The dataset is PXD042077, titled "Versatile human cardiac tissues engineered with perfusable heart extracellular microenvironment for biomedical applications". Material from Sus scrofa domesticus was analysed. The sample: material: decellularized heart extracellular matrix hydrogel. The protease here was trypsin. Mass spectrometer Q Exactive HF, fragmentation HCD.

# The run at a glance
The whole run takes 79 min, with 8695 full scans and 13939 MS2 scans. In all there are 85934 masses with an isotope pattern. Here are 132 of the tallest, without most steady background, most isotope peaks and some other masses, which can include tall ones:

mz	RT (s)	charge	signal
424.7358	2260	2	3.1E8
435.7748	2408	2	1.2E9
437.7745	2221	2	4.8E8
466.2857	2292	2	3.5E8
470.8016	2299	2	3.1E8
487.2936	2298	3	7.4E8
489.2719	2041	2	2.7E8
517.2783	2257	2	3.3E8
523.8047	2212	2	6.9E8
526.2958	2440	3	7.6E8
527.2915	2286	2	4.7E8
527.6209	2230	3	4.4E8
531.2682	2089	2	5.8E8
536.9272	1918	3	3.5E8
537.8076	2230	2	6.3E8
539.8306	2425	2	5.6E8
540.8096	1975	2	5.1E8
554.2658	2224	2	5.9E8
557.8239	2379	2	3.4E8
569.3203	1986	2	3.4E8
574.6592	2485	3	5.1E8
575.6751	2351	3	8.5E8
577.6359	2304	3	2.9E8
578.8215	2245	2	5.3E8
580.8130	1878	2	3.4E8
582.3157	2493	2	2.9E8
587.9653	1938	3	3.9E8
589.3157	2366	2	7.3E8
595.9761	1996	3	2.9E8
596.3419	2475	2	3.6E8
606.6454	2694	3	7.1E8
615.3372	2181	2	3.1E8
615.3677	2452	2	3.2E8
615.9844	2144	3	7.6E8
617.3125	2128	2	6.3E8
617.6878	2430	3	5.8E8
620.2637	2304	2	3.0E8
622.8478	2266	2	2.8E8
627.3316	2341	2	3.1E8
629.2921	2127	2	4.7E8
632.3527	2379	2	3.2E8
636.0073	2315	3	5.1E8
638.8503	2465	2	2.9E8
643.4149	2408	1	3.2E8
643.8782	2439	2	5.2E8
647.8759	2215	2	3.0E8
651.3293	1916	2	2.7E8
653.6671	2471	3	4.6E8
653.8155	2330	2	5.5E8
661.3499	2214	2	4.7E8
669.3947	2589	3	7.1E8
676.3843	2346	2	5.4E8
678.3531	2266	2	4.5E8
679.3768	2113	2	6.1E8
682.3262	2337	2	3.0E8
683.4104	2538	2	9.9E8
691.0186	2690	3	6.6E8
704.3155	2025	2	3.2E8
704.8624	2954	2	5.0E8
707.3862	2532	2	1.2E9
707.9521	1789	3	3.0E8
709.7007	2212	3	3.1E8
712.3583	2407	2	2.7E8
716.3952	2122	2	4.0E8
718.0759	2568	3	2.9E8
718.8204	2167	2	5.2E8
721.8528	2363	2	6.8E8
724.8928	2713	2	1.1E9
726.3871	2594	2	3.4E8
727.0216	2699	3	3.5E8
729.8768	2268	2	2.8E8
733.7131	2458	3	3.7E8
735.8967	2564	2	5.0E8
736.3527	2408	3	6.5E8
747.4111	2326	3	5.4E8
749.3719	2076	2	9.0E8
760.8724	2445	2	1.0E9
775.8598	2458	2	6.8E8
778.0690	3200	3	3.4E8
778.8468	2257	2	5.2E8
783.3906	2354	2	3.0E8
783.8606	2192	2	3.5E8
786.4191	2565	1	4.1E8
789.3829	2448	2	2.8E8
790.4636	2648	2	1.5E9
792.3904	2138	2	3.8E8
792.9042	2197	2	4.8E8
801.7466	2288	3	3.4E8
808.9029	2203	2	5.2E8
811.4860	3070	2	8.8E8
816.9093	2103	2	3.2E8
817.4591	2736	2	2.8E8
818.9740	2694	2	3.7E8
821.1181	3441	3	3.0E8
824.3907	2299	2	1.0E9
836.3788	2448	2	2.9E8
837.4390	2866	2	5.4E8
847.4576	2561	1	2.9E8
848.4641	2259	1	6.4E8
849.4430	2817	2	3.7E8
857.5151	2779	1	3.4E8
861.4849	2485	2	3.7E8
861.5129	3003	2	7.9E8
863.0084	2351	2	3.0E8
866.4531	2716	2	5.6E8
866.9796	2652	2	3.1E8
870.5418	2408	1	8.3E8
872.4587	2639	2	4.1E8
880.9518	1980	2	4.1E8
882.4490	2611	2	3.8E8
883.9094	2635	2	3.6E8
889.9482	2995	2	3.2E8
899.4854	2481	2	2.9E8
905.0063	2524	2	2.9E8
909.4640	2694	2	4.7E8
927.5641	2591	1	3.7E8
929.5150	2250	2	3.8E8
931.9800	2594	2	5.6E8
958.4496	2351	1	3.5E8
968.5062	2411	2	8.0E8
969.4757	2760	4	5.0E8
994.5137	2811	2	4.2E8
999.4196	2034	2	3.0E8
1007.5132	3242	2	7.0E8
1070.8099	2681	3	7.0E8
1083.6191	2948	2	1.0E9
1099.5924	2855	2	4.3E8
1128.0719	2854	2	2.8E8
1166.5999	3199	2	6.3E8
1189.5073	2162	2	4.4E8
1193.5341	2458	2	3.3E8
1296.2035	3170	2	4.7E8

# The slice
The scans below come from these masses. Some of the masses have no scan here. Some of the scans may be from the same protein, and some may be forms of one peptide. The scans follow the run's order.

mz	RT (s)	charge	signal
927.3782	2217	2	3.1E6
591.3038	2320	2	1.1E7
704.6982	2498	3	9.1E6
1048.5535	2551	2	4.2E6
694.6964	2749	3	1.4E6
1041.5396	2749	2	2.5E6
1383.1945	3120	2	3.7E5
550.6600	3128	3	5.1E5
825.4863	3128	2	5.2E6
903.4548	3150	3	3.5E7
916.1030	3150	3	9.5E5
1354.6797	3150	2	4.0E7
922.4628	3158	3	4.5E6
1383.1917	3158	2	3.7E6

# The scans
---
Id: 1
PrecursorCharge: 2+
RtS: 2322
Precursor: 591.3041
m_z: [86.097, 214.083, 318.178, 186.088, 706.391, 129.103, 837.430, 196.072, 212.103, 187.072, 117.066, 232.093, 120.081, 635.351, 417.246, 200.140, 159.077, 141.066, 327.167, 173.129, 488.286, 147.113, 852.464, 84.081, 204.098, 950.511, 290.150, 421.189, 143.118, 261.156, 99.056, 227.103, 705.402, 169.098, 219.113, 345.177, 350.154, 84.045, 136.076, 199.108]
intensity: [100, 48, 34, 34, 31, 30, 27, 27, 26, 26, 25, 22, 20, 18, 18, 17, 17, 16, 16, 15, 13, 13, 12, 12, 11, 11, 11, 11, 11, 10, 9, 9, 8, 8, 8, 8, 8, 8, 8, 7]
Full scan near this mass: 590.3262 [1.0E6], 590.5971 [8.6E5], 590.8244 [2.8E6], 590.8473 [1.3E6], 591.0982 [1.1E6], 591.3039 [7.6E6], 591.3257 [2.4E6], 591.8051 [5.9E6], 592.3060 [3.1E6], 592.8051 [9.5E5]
Annotation: 147.113 -> y1; 261.156 -> y2; 318.178 -> y3; 417.246 -> y4; 488.286 -> y5; 635.351 -> y6; 706.391 -> y7; 837.430 -> y8; 950.511 -> y9; 232.093 -> b2; 345.177 -> b3; 129.103 -> y1-H2O; 214.083 -> b2-H2O; 327.167 -> b3-H2O; 117.066 -> a1; 204.098 -> a2; 219.113 -> int AF; 290.150 -> int AFA; 350.154 -> int MAF; 421.189 -> int MAFA; 84.081 -> imm K-NH3; 86.097 -> imm L/I; 120.081 -> imm F
Peptide matches:
  [+57.0215]-SSIMAFAVGNK (medium)
From: Collagen alpha-3(VI) chain (COL6A3, A0A8D0XST9), if the peptide is right

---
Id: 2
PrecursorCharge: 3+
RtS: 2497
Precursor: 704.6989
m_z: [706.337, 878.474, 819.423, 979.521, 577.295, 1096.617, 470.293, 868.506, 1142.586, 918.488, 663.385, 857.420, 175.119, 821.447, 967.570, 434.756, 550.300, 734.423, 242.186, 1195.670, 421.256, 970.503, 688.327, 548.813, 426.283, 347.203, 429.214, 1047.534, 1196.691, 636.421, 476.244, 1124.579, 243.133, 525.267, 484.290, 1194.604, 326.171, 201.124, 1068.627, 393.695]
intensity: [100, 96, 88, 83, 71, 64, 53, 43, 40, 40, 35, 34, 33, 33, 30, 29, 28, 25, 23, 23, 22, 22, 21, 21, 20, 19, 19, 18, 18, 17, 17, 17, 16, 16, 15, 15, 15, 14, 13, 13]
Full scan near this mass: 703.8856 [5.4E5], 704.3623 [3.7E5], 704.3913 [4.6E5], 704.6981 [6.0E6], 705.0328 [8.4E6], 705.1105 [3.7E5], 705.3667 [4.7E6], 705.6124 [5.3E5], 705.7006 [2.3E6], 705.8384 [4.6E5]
Annotation: 175.119 -> y1; 421.256 -> y3; 550.300 -> y4; 663.385 -> y5; 734.423 -> y6; 821.447 -> y7; 878.474 -> y8; 979.521 -> y9; 1142.586 -> y10; 393.695 -> b7++; 857.420 -> b8; 429.214 -> b8++; 970.503 -> b9; 1124.579 -> y10-H2O; 326.171 -> int PLD; 525.267 -> int PLDGAA
Peptide matches:
  [+57.0215]-M[+15.9949]KPLDGAALYTGSALEFVR (low)
  [+57.0215]-MKP[+15.9949]LDGAALYTGSALEFVR (very low)
  M[+15.9949]K[+57.0215]PLDGAALYTGSALEFVR (very low)
Positional isomers that this scan does not fully resolve.
From: Collagen alpha-3(VI) chain (COL6A3, A0A8D0XST9), if the peptide is right

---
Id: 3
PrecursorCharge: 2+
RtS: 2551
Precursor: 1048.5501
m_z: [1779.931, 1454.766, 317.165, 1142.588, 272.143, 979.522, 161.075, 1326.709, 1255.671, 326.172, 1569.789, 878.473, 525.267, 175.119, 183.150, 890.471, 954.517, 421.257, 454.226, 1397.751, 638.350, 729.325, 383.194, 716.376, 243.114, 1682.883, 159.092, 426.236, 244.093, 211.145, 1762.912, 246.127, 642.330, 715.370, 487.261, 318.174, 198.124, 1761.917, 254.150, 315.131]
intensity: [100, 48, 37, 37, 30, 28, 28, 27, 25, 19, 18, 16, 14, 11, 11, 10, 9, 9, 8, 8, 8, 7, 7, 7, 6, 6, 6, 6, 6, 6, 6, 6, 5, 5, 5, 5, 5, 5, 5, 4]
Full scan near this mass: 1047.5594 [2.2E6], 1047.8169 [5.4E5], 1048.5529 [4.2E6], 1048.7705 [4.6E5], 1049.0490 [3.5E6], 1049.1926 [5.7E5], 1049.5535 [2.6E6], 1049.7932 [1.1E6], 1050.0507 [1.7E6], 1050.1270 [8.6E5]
Annotation: 175.119 -> y1; 421.257 -> y3; 878.473 -> y8; 979.522 -> y9; 1142.588 -> y10; 1255.671 -> y11; 1326.709 -> y12; 1397.751 -> y13; 1454.766 -> y14; 1569.789 -> y15; 1682.883 -> y16; 1779.931 -> y17; 890.471 -> y17++; 317.165 -> b2; 642.330 -> b5; 954.517 -> b9; 1761.917 -> y17-H2O; 1762.912 -> y17-NH3; 161.075 -> a1; 183.150 -> int PL-CO; 211.145 -> int PL; 244.093 -> int DGA; 315.131 -> int DGAA; 326.172 -> int PLD; 383.194 -> int PLDG; 525.267 -> int PLDGAA
Peptide matches:
  [+57.0215]-MKPLDGAALYTGSALEFVR (medium)
  M[+57.0215]KPLDGAALYTGSALEFVR (very low)
Positional isomers that this scan does not fully resolve.
From: Collagen alpha-3(VI) chain (COL6A3, A0A8D0XST9), if the peptide is right

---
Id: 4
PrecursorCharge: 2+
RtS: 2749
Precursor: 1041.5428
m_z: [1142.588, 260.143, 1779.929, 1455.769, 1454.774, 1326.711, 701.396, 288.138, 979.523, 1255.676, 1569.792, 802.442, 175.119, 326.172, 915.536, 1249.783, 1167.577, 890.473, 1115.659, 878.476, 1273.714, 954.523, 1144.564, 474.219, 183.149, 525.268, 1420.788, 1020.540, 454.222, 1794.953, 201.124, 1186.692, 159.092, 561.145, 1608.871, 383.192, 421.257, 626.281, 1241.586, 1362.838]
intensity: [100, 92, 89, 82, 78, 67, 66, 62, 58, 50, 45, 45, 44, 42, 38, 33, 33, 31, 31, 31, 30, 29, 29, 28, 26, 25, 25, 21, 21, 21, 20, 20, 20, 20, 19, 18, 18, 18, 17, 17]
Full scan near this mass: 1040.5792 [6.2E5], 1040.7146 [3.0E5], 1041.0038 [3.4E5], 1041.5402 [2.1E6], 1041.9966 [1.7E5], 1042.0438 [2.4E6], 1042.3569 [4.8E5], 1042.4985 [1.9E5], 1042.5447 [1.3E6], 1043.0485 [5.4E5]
Annotation: 175.119 -> y1; 421.257 -> y3; 878.476 -> y8; 979.523 -> y9; 1142.588 -> y10; 1255.676 -> y11; 1326.711 -> y12; 1454.774 -> y14; 1569.792 -> y15; 1779.929 -> y17; 890.473 -> y17++; 954.523 -> y18++; 326.172 -> int PLD; 383.192 -> int PLDG; 525.268 -> int PLDGAA; 1455.769 -> y14 iso1
Peptide matches:
  [+43.0058]-MKPLDGAALYTGSALEFVR (fairly high)
From: Collagen alpha-3(VI) chain (COL6A3, A0A8D0XST9)

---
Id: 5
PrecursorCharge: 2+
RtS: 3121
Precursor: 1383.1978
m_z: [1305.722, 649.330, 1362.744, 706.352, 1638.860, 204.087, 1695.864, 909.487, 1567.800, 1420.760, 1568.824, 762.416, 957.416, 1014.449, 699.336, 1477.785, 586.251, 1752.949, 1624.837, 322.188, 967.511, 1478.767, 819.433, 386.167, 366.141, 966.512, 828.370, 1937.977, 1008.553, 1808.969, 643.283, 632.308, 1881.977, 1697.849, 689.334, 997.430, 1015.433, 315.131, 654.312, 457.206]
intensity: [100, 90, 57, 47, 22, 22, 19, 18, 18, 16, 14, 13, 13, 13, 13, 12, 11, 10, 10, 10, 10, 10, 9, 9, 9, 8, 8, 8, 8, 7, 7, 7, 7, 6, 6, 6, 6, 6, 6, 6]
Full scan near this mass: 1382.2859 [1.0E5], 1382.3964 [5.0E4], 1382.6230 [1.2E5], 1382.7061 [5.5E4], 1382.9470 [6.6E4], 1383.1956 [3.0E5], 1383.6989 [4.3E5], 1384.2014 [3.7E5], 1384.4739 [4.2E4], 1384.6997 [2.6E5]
Annotation: 322.188 -> y2; 649.330 -> y5; 762.416 -> y6; 909.487 -> y7; 1008.553 -> y8; 1305.722 -> y11; 1477.785 -> y12; 1624.837 -> y13; 1695.864 -> y14; 1808.969 -> y15; 1937.977 -> y16; 386.167 -> b4; 457.206 -> b5; 586.251 -> b6; 699.336 -> b7; 828.370 -> b8; 957.416 -> b9; 632.308 -> y5-NH3; 315.131 -> int ADQ
Peptide matches:
  AADQAELEEIAFD[+57.0215]PSLVFIPTEFR (very low)
  AADQAELEE[+57.0215]IAFDPSLVFIPTEFR (very low)
Positional isomers that this scan does not fully resolve.
From: Collagen alpha-3(VI) chain (COL6A3, A0A8D0XST9), if the peptide is right

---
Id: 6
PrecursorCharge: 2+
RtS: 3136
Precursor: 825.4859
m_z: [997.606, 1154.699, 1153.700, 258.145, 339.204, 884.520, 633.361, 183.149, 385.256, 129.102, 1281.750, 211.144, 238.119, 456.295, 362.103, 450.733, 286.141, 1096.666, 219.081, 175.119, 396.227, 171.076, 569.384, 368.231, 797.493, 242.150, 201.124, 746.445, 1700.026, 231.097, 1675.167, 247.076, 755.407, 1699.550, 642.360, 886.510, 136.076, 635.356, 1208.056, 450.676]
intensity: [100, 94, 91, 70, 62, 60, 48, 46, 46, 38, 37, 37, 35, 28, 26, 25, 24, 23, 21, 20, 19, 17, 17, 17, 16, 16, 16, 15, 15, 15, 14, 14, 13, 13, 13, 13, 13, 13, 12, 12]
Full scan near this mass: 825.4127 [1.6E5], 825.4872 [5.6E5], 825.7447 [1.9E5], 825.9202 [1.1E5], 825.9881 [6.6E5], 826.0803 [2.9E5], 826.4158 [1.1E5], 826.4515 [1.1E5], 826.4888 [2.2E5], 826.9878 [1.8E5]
Annotation: 175.119 -> y1; 385.256 -> y3; 456.295 -> y4; 569.384 -> y5; 797.493 -> y7; 884.520 -> y8; 997.606 -> y9; 1096.666 -> y10; 1153.700 -> y11; 1281.750 -> y12; 746.445 -> y14++; 368.231 -> y3-NH3; 238.119 -> b3-H2O; 635.356 -> b7-H2O; 183.149 -> int PL-CO; 201.124 -> int LS; 211.144 -> int PL; 242.150 -> int LQ; 339.204 -> int PLQ; 396.227 -> int PLQG; 1154.699 -> y11 iso1
Peptide matches:
  ASPLQGVLSS[+27.9949]LLAPLR (fairly high)
From: Collagen alpha-3(VI) chain (COL6A3, A0A8D0XST9)

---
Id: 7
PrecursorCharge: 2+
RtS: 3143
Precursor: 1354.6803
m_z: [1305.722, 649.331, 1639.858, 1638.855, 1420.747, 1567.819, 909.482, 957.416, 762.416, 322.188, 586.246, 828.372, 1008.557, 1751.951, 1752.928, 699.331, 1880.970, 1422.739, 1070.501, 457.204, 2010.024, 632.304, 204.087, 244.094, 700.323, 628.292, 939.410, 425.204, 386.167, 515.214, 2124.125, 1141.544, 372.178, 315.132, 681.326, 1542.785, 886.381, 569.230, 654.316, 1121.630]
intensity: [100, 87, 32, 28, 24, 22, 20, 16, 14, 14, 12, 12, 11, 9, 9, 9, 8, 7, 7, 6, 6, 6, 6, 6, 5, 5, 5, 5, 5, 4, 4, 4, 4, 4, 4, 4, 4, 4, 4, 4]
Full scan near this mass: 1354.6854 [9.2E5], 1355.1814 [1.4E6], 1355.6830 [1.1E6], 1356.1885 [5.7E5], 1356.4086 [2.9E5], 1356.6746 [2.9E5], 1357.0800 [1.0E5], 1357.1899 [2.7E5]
Annotation: 322.188 -> y2; 649.331 -> y5; 762.416 -> y6; 909.482 -> y7; 1008.557 -> y8; 1121.630 -> y9; 1305.722 -> y11; 1420.747 -> y12; 1567.819 -> y13; 1638.855 -> y14; 1751.951 -> y15; 1880.970 -> y16; 2010.024 -> y17; 386.167 -> b4; 457.204 -> b5; 586.246 -> b6; 699.331 -> b7; 828.372 -> b8; 957.416 -> b9; 1070.501 -> b10; 1141.544 -> b11; 632.304 -> y5-NH3; 681.326 -> b7-H2O; 939.410 -> b9-H2O; 244.094 -> int DQ; 315.132 -> int ADQ; 372.178 -> int ELE; 1639.858 -> y14 iso1
Peptide matches:
  AADQAELEEIAFDPSLVFIPTEFR (high)
From: Collagen alpha-3(VI) chain (COL6A3, A0A8D0XST9)

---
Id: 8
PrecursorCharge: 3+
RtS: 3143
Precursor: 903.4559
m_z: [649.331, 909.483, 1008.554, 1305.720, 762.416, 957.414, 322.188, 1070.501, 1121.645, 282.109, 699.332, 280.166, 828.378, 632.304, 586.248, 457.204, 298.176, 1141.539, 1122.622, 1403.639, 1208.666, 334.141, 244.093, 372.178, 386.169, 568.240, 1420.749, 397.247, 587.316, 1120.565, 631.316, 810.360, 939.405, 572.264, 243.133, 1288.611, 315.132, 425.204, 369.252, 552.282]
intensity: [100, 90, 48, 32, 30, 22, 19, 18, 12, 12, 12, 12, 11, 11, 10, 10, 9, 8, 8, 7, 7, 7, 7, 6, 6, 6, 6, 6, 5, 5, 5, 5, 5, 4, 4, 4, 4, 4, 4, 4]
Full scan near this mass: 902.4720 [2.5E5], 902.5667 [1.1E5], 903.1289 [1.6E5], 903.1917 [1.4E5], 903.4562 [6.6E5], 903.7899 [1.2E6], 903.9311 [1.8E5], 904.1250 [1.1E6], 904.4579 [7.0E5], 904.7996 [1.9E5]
Same neutral mass as scan 7, at another charge and at about the same time. Shared peaks include scan 7's y2, y5, y6, y7, y8, y9, y11 and y12.
Annotation: 322.188 -> y2; 552.282 -> y4; 649.331 -> y5; 762.416 -> y6; 909.483 -> y7; 1008.554 -> y8; 1121.645 -> y9; 1208.666 -> y10; 1305.720 -> y11; 1420.749 -> y12; 386.169 -> b4; 457.204 -> b5; 586.248 -> b6; 699.332 -> b7; 828.378 -> b8; 957.414 -> b9; 1070.501 -> b10; 1141.539 -> b11; 1288.611 -> b12; 1403.639 -> b13; 631.316 -> y5-H2O; 632.304 -> y5-NH3; 568.240 -> b6-H2O; 810.360 -> b8-H2O; 939.405 -> b9-H2O; 243.133 -> int EL; 244.093 -> int DQ; 280.166 -> int PSL-H2O; 298.176 -> int PSL; 315.132 -> int ADQ; 334.141 -> int AFD; 372.178 -> int ELE; 397.247 -> int PSLV
Peptide matches:
  AADQAELEEIAFDPSLVFIPTEFR (high)
From: Collagen alpha-3(VI) chain (COL6A3, A0A8D0XST9)

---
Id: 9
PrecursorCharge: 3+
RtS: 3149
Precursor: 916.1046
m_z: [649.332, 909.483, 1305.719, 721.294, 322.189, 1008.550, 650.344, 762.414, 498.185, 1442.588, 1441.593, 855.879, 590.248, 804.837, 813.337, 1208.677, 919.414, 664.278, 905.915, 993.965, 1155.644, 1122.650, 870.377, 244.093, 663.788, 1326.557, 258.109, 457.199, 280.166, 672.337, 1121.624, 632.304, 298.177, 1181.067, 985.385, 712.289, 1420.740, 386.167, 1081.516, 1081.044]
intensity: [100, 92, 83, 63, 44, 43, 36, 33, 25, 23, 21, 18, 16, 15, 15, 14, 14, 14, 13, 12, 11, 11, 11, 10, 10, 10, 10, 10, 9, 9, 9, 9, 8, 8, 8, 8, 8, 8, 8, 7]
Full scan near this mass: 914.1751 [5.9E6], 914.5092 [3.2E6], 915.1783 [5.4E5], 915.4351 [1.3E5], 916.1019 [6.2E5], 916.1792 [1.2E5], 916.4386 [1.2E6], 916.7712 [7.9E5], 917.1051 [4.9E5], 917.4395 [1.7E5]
Compared with scan 7, the neutral mass is about 37.95 Da heavier. Shared peaks include scan 7's y2, y5, y6, y7, y8, y9, y11 and y12.
Annotation: 322.189 -> y2; 649.332 -> y5; 762.414 -> y6; 909.483 -> y7; 1008.550 -> y8; 1121.624 -> y9; 1208.677 -> y10; 1305.719 -> y11; 1420.740 -> y12; 1081.044 -> y18++; 1181.067 -> y20++; 258.109 -> b3; 386.167 -> b4; 457.199 -> b5; 1326.557 -> b12; 1441.593 -> b13; 632.304 -> y5-NH3; 244.093 -> int DQ; 280.166 -> int PSL-H2O; 298.177 -> int PSL; 1442.588 -> b13 iso1
Peptide matches:
  AADQAELEEIAFDPSLVFIPTEFR, carrying a calcium ion in place of two protons (+37.947 Da) at an undetermined site (fairly high)
From: Collagen alpha-3(VI) chain (COL6A3, A0A8D0XST9)

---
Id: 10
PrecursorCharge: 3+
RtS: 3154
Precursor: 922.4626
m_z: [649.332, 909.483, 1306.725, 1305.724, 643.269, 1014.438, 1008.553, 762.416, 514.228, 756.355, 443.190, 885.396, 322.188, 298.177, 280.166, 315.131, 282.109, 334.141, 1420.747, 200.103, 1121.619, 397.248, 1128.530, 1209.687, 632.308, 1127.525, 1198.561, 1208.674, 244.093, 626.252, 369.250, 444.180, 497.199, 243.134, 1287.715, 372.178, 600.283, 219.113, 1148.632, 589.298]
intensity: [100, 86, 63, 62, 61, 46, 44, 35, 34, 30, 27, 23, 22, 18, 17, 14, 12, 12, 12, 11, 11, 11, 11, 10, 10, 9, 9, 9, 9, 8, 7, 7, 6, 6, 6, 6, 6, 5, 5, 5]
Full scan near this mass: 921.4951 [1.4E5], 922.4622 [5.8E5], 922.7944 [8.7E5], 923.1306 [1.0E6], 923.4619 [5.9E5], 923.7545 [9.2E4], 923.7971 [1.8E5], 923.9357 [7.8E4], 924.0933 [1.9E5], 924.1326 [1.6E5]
Relative to scan 7, the neutral mass is about 57.02 Da heavier. Shared peaks include that scan's y2, y5, y6, y7, y8, y11 and y12. Moved by the same mass: that scan's b4 to 443.190, b5 to 514.228, b6 to 643.269, b7 to 756.355, b8 to 885.396.
Annotation: 322.188 -> y2; 649.332 -> y5; 762.416 -> y6; 909.483 -> y7; 1008.553 -> y8; 1208.674 -> y10; 1305.724 -> y11; 1420.747 -> y12; 200.103 -> b2; 315.131 -> b3; 443.190 -> b4; 514.228 -> b5; 643.269 -> b6; 756.355 -> b7; 885.396 -> b8; 1014.438 -> b9; 1127.525 -> b10; 1198.561 -> b11; 632.308 -> y5-NH3; 1287.715 -> y11-H2O; 497.199 -> b5-NH3; 219.113 -> int AF; 243.134 -> int EL; 244.093 -> int DQ; 280.166 -> int PSL-H2O; 298.177 -> int PSL; 334.141 -> int AFD; 372.178 -> int ELE; 397.248 -> int PSLV; 1128.530 -> b10 iso1; 1209.687 -> y10 iso1; 1306.725 -> y11 iso1
Peptide matches:
  [+57.0215]-AADQAELEEIAFDPSLVFIPTEFR (medium)
From: Collagen alpha-3(VI) chain (COL6A3, A0A8D0XST9), if the peptide is right

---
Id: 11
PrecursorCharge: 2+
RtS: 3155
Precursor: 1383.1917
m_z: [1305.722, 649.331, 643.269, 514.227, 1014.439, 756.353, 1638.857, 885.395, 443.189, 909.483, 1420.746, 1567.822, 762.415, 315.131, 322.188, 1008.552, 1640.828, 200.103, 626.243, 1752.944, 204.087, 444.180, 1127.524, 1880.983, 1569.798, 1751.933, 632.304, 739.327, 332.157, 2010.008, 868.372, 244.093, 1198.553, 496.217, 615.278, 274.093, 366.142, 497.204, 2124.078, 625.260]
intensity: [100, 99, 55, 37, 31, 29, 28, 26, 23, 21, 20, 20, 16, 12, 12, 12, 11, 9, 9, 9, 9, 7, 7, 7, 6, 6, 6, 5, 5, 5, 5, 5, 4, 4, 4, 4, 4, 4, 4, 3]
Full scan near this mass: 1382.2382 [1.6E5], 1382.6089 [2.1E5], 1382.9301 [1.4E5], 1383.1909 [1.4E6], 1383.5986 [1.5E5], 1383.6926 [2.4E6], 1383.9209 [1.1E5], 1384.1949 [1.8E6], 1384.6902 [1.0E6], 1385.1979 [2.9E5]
Relative to scan 7, the neutral mass is about 57.02 Da heavier. The peaks in common include that scan's y8, y11, y12, y13, y14, y15, y16 and y17. Shifted by that mass: scan 7's b4 to 443.189, b5 to 514.227, b6 to 643.269, b7 to 756.353, b8 to 885.395.
Annotation: 322.188 -> y2; 649.331 -> y5; 762.415 -> y6; 909.483 -> y7; 1008.552 -> y8; 1305.722 -> y11; 1420.746 -> y12; 1567.822 -> y13; 1638.857 -> y14; 1751.933 -> y15; 1880.983 -> y16; 2010.008 -> y17; 200.103 -> b2; 315.131 -> b3; 443.189 -> b4; 514.227 -> b5; 643.269 -> b6; 756.353 -> b7; 885.395 -> b8; 1014.439 -> b9; 1127.524 -> b10; 1198.553 -> b11; 632.304 -> y5-NH3; 496.217 -> b5-H2O; 497.204 -> b5-NH3; 625.260 -> b6-H2O; 626.243 -> b6-NH3; 739.327 -> b7-NH3; 868.372 -> b8-NH3; 615.278 -> a6; 244.093 -> int DQ; 1752.944 -> y15 iso1
Peptide matches:
  [+57.0215]-AADQAELEEIAFDPSLVFIPTEFR (medium)
From: Collagen alpha-3(VI) chain (COL6A3, A0A8D0XST9), if the peptide is right

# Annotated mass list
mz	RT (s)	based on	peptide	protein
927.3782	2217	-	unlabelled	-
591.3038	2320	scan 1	[+57.0215]-SSIMAFAVGNK (uncertain)	COL6A3, if the peptide is right
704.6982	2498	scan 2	[+57.0215]-M[+15.9949]KPLDGAALYTGSALEFVR (only a guess)	COL6A3, if the peptide is right
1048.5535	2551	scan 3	[+57.0215]-MKPLDGAALYTGSALEFVR (uncertain)	COL6A3, if the peptide is right
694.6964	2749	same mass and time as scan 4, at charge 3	[+43.0058]-MKPLDGAALYTGSALEFVR	COL6A3
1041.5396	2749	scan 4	[+43.0058]-MKPLDGAALYTGSALEFVR	COL6A3
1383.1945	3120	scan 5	AADQAELEEIAFD[+57.0215]PSLVFIPTEFR (only a guess)	COL6A3, if the peptide is right
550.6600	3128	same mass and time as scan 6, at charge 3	ASPLQGVLSS[+27.9949]LLAPLR	COL6A3
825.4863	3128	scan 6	ASPLQGVLSS[+27.9949]LLAPLR	COL6A3
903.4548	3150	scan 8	AADQAELEEIAFDPSLVFIPTEFR	COL6A3
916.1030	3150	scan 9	AADQAELEEIAFDPSLVFIPTEFR with a calcium ion in place of two protons (+37.947 Da); the site is not settled	COL6A3
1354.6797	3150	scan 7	AADQAELEEIAFDPSLVFIPTEFR	COL6A3
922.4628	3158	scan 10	[+57.0215]-AADQAELEEIAFDPSLVFIPTEFR (uncertain)	COL6A3, if the peptide is right
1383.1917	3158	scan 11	[+57.0215]-AADQAELEEIAFDPSLVFIPTEFR (uncertain)	COL6A3, if the peptide is right

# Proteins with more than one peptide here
- Scans 4, 6, 7, 8 and 9: 3 peptides of Collagen alpha-3(VI) chain (COL6A3, A0A8D0XST9). These scans cover residues 514-532 and 585-624 of its 3191 residues. Scans 1, 2, 3, 5, 10 and 11 may belong here too.